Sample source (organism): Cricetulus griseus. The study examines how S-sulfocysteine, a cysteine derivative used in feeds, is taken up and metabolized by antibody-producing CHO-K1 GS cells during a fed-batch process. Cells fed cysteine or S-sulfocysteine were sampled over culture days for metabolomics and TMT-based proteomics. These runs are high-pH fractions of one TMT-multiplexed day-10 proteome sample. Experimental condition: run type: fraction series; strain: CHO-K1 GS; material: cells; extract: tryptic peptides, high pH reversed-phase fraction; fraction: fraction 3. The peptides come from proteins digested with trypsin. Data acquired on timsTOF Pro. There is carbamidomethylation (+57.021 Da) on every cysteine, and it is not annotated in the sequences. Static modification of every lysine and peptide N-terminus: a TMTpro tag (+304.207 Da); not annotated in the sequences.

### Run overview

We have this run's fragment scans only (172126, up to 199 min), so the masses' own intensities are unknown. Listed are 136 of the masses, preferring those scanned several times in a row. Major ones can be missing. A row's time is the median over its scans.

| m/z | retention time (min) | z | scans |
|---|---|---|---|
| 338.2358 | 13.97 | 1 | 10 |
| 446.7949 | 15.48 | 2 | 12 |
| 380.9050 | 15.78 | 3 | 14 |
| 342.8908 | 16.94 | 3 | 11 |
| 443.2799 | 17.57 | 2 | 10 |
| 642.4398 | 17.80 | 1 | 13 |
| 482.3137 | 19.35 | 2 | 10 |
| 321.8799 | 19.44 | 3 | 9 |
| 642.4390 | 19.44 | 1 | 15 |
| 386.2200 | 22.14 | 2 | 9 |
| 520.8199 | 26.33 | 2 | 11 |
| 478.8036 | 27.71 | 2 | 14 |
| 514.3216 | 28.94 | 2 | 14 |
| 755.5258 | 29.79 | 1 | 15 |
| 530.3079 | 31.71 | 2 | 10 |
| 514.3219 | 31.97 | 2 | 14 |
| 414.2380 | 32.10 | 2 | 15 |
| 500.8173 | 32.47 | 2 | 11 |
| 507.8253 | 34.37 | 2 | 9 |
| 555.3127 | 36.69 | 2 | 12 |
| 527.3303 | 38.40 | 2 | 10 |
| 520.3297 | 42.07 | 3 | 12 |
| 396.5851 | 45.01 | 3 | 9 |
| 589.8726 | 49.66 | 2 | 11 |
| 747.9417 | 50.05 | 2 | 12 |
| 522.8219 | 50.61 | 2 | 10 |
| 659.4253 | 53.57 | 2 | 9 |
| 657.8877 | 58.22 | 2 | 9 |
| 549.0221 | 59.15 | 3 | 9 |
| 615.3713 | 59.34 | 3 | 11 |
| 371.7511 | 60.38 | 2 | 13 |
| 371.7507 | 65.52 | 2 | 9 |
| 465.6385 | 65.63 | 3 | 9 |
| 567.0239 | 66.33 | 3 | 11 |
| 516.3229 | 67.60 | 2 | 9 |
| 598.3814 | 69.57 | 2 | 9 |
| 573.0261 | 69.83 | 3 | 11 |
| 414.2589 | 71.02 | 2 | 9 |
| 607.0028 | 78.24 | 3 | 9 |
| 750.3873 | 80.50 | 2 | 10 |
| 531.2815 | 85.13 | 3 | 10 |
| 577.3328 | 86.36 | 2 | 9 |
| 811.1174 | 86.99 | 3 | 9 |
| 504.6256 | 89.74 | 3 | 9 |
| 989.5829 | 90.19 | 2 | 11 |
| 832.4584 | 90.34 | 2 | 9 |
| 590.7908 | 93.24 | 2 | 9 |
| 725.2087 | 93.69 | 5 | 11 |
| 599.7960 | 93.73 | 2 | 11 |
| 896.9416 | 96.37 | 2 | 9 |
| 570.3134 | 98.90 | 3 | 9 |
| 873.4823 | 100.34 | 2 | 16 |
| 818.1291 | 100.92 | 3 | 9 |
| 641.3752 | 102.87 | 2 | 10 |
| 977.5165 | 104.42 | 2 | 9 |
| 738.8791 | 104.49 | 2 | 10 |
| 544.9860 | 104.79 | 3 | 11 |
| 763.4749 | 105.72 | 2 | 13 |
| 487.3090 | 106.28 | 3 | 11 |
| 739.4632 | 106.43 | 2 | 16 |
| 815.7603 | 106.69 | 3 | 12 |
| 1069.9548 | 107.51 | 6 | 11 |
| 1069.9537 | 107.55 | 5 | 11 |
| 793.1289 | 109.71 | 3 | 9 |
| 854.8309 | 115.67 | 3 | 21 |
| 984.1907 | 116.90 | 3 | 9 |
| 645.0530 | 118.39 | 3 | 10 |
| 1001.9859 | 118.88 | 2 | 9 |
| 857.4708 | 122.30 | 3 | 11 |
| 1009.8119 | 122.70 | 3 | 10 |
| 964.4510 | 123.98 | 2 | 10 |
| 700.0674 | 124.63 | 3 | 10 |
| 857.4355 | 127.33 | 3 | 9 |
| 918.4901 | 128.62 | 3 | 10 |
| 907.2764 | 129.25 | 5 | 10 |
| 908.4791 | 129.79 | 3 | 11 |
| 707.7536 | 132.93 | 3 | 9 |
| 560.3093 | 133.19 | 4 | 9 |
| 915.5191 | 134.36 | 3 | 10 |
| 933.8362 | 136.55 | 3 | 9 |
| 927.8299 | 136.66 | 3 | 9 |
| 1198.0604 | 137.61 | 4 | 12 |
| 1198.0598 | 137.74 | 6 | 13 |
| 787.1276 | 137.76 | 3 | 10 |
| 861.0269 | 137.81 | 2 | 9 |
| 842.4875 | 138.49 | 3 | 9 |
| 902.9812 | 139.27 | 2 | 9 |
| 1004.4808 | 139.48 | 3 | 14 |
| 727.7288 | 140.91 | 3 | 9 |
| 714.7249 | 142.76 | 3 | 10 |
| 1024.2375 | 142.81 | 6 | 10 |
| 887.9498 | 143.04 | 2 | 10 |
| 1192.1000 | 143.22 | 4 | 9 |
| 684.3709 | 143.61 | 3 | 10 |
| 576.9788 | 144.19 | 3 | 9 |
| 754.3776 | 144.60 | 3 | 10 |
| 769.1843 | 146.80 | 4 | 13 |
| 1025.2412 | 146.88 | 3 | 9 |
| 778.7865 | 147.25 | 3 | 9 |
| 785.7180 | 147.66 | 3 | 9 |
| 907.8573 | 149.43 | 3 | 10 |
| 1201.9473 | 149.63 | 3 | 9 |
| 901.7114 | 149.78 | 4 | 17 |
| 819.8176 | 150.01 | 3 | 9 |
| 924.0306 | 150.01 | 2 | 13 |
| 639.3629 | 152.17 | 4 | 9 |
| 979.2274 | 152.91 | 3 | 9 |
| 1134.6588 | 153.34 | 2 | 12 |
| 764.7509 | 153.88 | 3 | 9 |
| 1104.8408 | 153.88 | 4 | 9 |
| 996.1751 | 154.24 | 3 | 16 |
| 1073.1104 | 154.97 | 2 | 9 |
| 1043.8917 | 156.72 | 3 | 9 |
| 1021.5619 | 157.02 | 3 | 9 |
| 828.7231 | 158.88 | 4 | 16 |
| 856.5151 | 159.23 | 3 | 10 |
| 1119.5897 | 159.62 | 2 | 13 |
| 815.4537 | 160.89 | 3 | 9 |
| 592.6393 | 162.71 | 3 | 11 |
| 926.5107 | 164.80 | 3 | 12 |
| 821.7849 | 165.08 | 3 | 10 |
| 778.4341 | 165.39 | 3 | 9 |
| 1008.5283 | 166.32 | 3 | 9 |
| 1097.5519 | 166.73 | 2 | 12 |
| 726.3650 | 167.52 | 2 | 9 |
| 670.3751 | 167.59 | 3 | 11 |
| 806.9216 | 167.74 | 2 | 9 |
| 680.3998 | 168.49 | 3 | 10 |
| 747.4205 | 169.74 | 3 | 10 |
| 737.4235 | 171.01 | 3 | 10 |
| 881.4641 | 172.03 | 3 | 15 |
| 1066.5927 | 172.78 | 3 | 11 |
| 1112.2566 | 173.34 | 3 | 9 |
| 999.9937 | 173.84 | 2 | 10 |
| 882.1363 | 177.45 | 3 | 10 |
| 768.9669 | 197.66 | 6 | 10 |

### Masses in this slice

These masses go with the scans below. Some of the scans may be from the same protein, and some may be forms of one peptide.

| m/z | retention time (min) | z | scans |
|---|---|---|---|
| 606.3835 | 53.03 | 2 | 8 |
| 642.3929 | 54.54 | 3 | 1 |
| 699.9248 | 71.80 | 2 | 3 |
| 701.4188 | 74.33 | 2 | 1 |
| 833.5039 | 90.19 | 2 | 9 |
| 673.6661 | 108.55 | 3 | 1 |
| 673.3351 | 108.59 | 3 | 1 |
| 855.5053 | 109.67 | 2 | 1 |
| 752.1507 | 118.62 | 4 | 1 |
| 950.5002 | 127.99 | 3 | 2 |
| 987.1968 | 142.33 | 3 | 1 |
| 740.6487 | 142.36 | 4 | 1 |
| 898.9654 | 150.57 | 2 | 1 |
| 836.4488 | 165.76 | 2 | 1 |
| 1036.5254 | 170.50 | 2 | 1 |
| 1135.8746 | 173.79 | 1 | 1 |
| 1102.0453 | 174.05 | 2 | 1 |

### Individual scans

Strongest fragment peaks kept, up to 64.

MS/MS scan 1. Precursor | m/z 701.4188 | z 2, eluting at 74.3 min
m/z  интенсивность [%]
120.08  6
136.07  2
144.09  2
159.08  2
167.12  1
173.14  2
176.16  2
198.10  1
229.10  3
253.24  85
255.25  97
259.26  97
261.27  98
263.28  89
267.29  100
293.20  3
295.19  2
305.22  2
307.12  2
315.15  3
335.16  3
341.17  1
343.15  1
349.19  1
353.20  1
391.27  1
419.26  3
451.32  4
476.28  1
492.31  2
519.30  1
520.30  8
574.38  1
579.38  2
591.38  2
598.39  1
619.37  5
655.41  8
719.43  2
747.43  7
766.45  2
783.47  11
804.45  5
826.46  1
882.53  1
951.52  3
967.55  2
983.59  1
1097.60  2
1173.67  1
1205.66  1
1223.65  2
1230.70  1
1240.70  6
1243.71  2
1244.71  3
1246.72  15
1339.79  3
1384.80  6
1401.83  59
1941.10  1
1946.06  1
Possible identities:
1) NTVQGFK | fairly confident, 90%
Ion assignments: 305.22 whole tag, 391.27 a1, 419.26 b1, 451.32 y1, 492.31 a2, 520.30 b2, 591.38 a3, 598.39 y2, 619.37 b3, 655.41 y3, 719.43 a4, 747.43 b4, 766.45 y4-NH3, 783.47 y4, 804.45 b5, 882.53 y5, 951.52 b6, 983.59 y6, 1401.83 prec

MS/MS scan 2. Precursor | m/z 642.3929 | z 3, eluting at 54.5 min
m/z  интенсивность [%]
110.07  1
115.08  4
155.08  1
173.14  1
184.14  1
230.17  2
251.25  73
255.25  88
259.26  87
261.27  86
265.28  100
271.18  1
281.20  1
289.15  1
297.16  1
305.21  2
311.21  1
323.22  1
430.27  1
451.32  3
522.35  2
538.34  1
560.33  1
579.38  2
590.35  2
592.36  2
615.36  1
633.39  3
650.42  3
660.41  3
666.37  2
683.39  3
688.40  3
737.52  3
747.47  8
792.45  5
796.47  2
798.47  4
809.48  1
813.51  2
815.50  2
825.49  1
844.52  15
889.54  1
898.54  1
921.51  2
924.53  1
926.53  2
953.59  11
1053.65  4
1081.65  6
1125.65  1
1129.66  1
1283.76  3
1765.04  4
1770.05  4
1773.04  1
Possible identities:
1) KTDQPPQAK | fairly confident, 90%
Ion assignments: 451.32 y1, 522.35 y2, 633.39 y3-NH3, 650.42 y3, 737.52 b1, 747.47 y4, 844.52 y5, 953.59 b3, 1081.65 b4

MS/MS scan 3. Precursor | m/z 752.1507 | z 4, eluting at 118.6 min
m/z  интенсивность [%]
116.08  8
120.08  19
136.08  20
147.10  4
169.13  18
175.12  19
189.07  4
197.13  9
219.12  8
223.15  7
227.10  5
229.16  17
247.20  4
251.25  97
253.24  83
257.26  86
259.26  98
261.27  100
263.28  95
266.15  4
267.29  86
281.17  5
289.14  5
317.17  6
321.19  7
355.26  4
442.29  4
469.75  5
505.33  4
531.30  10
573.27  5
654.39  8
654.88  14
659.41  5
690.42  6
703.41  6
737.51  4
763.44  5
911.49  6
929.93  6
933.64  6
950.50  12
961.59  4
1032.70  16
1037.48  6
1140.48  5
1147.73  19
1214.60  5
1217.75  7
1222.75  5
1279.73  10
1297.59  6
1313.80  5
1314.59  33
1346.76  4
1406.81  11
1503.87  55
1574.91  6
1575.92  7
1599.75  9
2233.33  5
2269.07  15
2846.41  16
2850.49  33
Possible identities:
1) KPVVDCVVSVPCFYTDAERR | fairly confident, 90%
Ion assignments: 120.08 Imm-F, 136.08 Imm-Y, 175.12 y1, 266.15 y4++, 531.30 y4, 654.39 b6++, 737.51 b1, 929.93 y15++, 933.64 b3, 1032.70 b4, 1147.73 b5, 1297.59 y10-NH3, 1314.59 y10, 1406.81 b7, 1574.91 b9-H2O, 1575.92 b9-NH3, 1599.75 y13, 2269.07 y19

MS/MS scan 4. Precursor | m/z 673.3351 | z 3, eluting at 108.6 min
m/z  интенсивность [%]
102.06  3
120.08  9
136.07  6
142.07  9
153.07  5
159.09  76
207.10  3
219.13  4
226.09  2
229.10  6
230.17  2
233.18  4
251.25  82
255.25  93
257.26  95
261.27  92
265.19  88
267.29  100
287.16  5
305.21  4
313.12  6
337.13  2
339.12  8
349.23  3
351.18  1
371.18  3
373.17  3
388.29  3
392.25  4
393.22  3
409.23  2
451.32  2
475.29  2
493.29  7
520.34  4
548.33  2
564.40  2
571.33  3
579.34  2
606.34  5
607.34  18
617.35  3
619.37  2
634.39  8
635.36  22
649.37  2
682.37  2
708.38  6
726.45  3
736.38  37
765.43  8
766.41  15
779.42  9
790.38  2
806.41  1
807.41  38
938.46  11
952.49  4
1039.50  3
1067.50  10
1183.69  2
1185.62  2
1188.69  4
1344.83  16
Possible identities:
1) STNEAMEWMNS[-18.0106]K | fairly confident, 85%
Ion assignments: 102.06 Imm-E, 159.09 Imm-W, 305.21 whole tag, 392.25 b1, 451.32 y1, 475.29 b2-H2O, 493.29 b2, 520.34 y2, 579.34 a3, 607.34 b3, 617.35 y3-NH3, 634.39 y3, 736.38 b4, 765.43 y4, 779.42 a5, 790.38 b5-NH3, 807.41 b5, 938.46 b6, 1039.50 a7, 1067.50 b7

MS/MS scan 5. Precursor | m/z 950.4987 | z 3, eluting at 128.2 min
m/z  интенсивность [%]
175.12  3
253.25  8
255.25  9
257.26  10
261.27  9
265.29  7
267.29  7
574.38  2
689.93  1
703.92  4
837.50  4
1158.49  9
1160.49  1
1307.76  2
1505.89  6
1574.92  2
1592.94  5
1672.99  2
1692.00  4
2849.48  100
Possible identities:
1) KPVVDCVVSVPCFYTDAER | fairly confident, 90%
Ion assignments: 175.12 y1, 574.38 b5++, 703.92 b7++, 837.50 b10-H2O++, 1158.49 y9, 1307.76 b6, 1505.89 b8, 1574.92 b9-H2O, 1592.94 b9, 1692.00 b10, 2849.48 prec

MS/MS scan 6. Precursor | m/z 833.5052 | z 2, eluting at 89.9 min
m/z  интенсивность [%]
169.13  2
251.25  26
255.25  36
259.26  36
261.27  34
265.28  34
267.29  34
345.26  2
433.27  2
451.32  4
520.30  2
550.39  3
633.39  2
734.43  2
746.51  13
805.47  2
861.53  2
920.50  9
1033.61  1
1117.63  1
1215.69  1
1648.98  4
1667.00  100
Possible identities:
1) QSLTADPVVK | fairly confident, 90%
Ion assignments: 433.27 b1, 451.32 y1, 520.30 b2, 550.39 y2, 633.39 b3, 734.43 b4, 746.51 y4, 805.47 b5, 861.53 y5, 920.50 b6, 1033.61 y7, 1215.69 b9

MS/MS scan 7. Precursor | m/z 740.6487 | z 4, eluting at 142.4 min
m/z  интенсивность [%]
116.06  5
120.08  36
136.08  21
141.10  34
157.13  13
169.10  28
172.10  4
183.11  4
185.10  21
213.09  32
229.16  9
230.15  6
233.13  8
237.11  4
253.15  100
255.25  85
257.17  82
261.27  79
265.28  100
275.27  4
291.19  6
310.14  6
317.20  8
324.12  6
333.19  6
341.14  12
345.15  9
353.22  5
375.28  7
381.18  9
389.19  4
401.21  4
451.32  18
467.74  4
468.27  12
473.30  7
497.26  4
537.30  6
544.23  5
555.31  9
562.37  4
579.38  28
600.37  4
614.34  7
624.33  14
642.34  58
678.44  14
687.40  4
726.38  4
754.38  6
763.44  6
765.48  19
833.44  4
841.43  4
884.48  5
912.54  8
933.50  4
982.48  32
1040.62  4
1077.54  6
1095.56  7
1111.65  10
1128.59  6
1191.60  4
Possible identities:
1) YSSPQDLPYPDPAIAQFSVQK | confident, 99%
Ion assignments: 120.08 Imm-F, 136.08 Imm-Y, 310.14 int(PDP), 341.14 int(PQD), 381.18 int(PDPA), 451.32 y1, 468.27 b1, 537.30 b2-H2O, 555.31 b2, 579.38 y2, 614.34 a3, 624.33 b3-H2O, 642.34 b3, 678.44 y3, 765.48 y4, 884.48 y13++, 912.54 y5, 982.48 b6, 1040.62 y6, 1077.54 b7-H2O, 1095.56 b7, 1111.65 y7

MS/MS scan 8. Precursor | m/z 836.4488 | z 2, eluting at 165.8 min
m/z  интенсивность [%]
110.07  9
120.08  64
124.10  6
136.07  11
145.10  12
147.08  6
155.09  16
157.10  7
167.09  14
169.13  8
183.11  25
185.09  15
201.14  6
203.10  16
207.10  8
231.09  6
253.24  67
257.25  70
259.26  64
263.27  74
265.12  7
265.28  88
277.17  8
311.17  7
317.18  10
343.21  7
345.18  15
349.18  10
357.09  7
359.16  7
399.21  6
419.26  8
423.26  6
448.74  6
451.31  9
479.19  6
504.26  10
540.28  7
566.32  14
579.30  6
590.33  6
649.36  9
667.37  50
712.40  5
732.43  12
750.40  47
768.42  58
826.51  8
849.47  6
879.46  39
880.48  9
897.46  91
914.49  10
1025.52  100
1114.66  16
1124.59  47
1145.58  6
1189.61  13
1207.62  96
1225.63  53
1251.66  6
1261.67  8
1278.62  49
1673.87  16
Possible identities:
1) NFTTEQVTAMLL | confident, 99%
Ion assignments: 120.08 Imm-F, 203.10 int(TT), 359.16 int(TEQ), 419.26 b1, 566.32 b2, 649.36 b3-H2O, 667.37 b3, 750.40 b4-H2O, 768.42 b4, 897.46 b5, 1025.52 b6, 1124.59 b7, 1207.62 b8-H2O, 1225.63 b8

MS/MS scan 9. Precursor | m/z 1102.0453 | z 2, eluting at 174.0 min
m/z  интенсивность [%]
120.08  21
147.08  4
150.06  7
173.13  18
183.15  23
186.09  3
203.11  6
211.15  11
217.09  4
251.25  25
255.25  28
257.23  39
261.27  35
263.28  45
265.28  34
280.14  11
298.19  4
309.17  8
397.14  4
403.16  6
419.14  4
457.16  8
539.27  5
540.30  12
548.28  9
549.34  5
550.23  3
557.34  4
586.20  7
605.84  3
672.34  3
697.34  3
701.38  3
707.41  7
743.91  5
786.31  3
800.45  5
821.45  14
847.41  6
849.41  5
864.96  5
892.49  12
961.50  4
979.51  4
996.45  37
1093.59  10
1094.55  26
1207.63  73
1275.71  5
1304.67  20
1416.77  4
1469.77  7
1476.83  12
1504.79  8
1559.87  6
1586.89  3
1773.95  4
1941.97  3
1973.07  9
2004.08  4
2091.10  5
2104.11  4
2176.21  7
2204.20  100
Possible identities:
1) LMSANASDLPLSIECFM | confident, 99%
Ion assignments: 120.08 Imm-F, 150.06 y1, 403.16 int(IEC), 457.16 y3, 540.30 int(PLSIE), 549.34 b2, 550.23 int(IECF), 586.20 y4, 707.41 b4, 786.31 y6, 821.45 b5, 892.49 b6, 961.50 b7-H2O, 979.51 b7, 996.45 y8, 1094.55 b8, 1207.63 b9, 1304.67 b10, 1504.79 b12

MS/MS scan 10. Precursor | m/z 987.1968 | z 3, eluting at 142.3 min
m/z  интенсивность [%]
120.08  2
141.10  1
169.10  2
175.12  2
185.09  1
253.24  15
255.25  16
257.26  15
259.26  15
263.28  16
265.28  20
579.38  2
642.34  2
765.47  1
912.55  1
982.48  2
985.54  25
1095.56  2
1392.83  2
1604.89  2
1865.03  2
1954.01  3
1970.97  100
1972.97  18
Same neutral mass as scan 7, at another charge and at about the same time. The peaks in common include scan 7's b3, b6, b7, y2, y4 and y5.
Possible identities:
1) YSSPQDLPYPDPAIAQFSVQK | fairly confident, 90%
Ion assignments: 120.08 Imm-F, 579.38 y2, 642.34 b3, 765.47 y4, 912.55 y5, 982.48 b6, 1095.56 b7, 1392.83 y10, 1604.89 y12, 1865.03 y14

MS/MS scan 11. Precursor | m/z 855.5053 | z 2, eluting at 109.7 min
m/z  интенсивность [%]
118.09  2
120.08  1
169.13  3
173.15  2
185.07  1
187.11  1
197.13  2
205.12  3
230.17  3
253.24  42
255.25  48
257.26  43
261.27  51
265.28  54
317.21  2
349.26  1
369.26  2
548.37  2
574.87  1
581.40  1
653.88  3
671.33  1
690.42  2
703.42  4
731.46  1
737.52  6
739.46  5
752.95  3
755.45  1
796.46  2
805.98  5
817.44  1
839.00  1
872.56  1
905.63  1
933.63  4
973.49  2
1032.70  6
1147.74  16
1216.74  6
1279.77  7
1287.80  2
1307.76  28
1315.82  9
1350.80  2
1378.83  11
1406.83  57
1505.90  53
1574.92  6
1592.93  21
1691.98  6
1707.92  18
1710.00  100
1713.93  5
Compared with scan 5, the neutral mass is about 1139.48 Da lighter. The peaks in common include that scan's b6, b8 and b9.
Possible identities:
1) KPVVDCVVSV | confident, 99%
Ion assignments: 118.09 y1, 187.11 y2-H2O, 205.12 y2, 737.52 b1, 905.63 a3, 933.63 b3, 973.49 y9, 1032.70 b4, 1147.74 b5, 1279.77 a6, 1307.76 b6, 1378.83 a7, 1406.83 b7, 1505.90 b8, 1574.92 b9-H2O, 1592.93 b9, 1710.00 prec

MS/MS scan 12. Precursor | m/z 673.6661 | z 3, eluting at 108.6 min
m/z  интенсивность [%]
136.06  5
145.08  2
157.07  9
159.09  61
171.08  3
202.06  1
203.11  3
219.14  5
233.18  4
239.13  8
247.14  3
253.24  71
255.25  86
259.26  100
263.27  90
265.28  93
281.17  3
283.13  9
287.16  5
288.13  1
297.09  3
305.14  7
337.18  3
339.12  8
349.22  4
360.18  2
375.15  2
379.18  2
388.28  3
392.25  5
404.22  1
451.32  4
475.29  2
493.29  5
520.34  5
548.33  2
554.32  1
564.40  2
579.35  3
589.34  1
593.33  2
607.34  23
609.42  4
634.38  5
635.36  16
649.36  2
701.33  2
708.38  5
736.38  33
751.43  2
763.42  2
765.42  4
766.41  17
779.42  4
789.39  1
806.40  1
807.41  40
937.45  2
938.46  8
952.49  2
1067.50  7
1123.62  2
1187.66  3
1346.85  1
Relative to scan 4, this peptide measures about 0.99 Da heavier. The peaks in common include scan 4's b1, b2, b3, b4, b5, b6, b7 and y1. Shifted by that mass: that scan's y3 to 635.36, y4 to 766.41.
Possible identities:
1) STNEAMEWMN[-17.0265]SK | leaning, 70%
Ion assignments: 159.09 Imm-W, 392.25 b1, 451.32 y1, 475.29 b2-H2O, 493.29 b2, 520.34 y2-H2O, 607.34 b3, 635.36 y3, 708.38 a4, 736.38 b4, 766.41 y4, 779.42 a5, 807.41 b5, 938.46 b6, 952.49 y5, 1067.50 b7

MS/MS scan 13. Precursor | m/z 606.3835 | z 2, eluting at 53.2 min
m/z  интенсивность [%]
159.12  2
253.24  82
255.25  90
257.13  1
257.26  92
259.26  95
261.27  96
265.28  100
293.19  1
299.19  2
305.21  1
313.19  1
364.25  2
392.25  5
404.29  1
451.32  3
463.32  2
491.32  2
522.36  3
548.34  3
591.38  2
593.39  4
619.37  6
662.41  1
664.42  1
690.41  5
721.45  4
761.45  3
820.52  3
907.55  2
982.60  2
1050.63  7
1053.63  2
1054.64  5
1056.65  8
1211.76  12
Possible identities:
1) SVGAAAK | fairly confident, 90%
Ion assignments: 305.21 whole tag, 364.25 a1, 392.25 b1, 451.32 y1, 463.32 a2, 491.32 b2, 522.36 y2, 548.34 b3, 591.38 a4, 593.39 y3, 619.37 b4, 662.41 a5, 690.41 b5, 721.45 y5, 761.45 b6, 820.52 y6, 1211.76 prec

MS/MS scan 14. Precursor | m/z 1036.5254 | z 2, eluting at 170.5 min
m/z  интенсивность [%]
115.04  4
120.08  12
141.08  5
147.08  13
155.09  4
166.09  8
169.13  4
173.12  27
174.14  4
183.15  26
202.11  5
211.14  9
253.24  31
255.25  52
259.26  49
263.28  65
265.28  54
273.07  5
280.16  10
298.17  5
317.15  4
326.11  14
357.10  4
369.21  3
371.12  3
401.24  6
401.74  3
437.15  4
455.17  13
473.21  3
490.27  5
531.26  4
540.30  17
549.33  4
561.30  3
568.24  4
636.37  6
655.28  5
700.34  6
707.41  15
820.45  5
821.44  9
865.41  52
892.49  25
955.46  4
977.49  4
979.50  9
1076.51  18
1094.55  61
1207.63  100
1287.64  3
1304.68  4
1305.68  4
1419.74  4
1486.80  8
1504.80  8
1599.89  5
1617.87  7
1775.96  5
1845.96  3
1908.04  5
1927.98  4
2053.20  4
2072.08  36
Compared with scan 9, the neutral mass is about 131.04 Da lighter. Recurring here: scan 9's b4, b5, b6, b7, b8, b9, b10 and b12. Moved by the same mass: scan 9's y3 to 326.11 (y2 here), y4 to 455.17 (y3 here), y6 to 655.28 (y5 here), y8 to 865.41 (y7 here).
Possible identities:
1) LMSANASDLPLSIECF | confident, 99%
Ion assignments: 120.08 Imm-F, 166.09 y1, 183.15 int(LP-CO), 211.14 int(LP), 298.17 int(PLS), 326.11 y2, 437.15 y3-H2O, 455.17 y3, 540.30 int(PLSIE), 549.33 b2, 568.24 y4, 636.37 b3, 655.28 y5, 700.34 int(PLSIEC), 707.41 b4, 821.44 b5, 865.41 y7, 892.49 b6, 979.50 b7, 1094.55 b8, 1207.63 b9, 1287.64 b10-NH3, 1304.68 b10, 1305.68 b10 13C, 1486.80 b12-H2O, 1504.80 b12, 1599.89 b13-H2O, 1617.87 b13

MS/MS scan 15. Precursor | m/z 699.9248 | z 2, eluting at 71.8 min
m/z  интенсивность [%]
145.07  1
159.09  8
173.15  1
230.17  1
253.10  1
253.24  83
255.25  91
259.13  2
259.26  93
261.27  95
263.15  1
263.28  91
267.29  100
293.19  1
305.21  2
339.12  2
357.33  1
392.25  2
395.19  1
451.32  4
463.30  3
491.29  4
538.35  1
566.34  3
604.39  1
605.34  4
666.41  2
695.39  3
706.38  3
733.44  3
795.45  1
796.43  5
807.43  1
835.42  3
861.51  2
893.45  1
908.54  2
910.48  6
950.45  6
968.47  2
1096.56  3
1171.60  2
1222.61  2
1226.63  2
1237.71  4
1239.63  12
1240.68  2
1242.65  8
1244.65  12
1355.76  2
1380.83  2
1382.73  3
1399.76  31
Possible identities:
1) SVLEQSK | fairly confident, 90%
Ion assignments: 305.21 whole tag, 392.25 b1, 451.32 y1, 538.35 y2, 604.39 b3, 666.41 y3, 733.44 b4, 795.45 y4, 861.51 b5, 908.54 y5

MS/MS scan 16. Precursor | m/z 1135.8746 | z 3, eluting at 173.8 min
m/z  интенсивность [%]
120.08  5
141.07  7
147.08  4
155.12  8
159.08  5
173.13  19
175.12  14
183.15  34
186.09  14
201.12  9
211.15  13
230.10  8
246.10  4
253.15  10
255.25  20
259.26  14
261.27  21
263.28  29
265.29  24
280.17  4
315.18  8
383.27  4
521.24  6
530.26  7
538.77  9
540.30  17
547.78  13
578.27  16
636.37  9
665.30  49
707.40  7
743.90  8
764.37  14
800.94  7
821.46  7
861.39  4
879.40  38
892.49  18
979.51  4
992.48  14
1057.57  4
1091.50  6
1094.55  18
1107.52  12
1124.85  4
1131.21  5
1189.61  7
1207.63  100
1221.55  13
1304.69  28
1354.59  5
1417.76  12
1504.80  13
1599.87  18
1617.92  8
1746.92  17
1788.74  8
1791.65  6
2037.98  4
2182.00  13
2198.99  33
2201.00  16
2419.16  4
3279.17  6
Against scan 9, this peptide measures about 1202.53 Da heavier. The peaks in common include scan 9's b4, b5, b6, b7, b8, b9, b10 and b12. Moved by the same mass: scan 9's y4 to 1788.74 (y15 here), y8 to 2198.99 (y19 here).
Possible identities:
1) LMSANASDLPLSIECFMNDIDVSGTMNR | confident, 99%
Ion assignments: 120.08 Imm-F, 159.08 int(SA), 173.13 int(LS-CO), 183.15 int(LP-CO), 201.12 int(LS), 211.15 int(LP), 521.24 y4, 540.30 int(PLSIE), 578.27 y5, 636.37 b3, 665.30 y6, 707.40 b4, 764.37 y7, 821.46 b5, 861.39 y8-H2O, 879.40 y8, 892.49 b6, 979.51 b7, 992.48 y9, 1094.55 b8, 1107.52 y10, 1189.61 b9-H2O, 1207.63 b9, 1221.55 y11, 1304.69 b10, 1417.76 b11, 1504.80 b12, 1599.87 b13-H2O, 1746.92 b14, 1788.74 y15, 2198.99 y19

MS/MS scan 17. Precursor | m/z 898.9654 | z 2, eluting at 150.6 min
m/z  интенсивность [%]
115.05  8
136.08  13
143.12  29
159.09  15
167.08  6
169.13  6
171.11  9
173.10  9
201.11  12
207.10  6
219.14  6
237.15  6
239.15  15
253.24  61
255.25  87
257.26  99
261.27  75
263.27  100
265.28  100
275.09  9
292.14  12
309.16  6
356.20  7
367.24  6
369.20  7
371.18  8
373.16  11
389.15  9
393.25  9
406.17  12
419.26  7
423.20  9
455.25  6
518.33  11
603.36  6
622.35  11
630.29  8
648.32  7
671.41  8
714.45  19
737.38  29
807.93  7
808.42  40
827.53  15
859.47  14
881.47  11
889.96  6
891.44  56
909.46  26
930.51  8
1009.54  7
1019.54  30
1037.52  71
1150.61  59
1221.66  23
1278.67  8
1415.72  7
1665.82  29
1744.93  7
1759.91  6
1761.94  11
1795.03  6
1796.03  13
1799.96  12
Possible identities:
1) SVMDATQIAGLNCL | confident, 99%
Ion assignments: 292.14 y2, 389.15 y3-NH3, 406.17 y3, 622.35 b3, 630.29 y6-NH3, 737.38 b4, 808.42 b5, 881.47 a6, 889.96 prec-H2O++, 891.44 b6-H2O, 909.46 b6, 1009.54 a7, 1037.52 b7, 1150.61 b8, 1221.66 b9, 1278.67 b10, 1665.82 b13

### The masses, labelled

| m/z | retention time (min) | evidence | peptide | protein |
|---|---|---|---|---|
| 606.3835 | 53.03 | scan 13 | SVGAAAK | Hspa4 |
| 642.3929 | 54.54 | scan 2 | KTDQPPQAK | Hspa4 |
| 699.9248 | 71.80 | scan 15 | SVLEQSK | Hspa4 |
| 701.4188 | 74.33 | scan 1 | NTVQGFK | Hspa4 |
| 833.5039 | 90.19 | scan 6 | QSLTADPVVK | Hspa4 |
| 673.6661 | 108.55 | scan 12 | STNEAMEWMN[-17.0265]SK (uncertain) | Hspa4, if the peptide is right |
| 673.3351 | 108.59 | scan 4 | STNEAMEWMNS[-18.0106]K | Hspa4 |
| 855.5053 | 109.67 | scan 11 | KPVVDCVVSV | Hspa4 |
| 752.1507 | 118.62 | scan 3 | KPVVDCVVSVPCFYTDAERR | Hspa4 |
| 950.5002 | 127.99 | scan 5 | KPVVDCVVSVPCFYTDAER | Hspa4 |
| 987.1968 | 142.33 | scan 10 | YSSPQDLPYPDPAIAQFSVQK | Hspa4 |
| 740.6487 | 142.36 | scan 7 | YSSPQDLPYPDPAIAQFSVQK | Hspa4 |
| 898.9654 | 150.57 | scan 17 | SVMDATQIAGLNCL | Hspa4 |
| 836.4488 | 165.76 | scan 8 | NFTTEQVTAMLL | Hspa4 |
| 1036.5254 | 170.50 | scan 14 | LMSANASDLPLSIECF | Hspa4 |
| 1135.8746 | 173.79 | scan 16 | LMSANASDLPLSIECFMNDIDVSGTMNR | Hspa4 |
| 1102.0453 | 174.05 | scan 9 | LMSANASDLPLSIECFM | Hspa4 |

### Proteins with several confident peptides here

- Scans 1, 2, 3, 4, 5, 6, 7, 8, 9, 10, 11, 13, 14, 15, 16 and 17: 15 peptides of Heat shock 70 kDa protein 4 (Hspa4, A0A9J7JVZ4). These scans cover residues 47-53, 62-68, 111-122, 135-168, 276-303, 323-329, 446-466, 560-568, 737-748 and 755-764 of its 840 residues. Scan 12 may belong here too.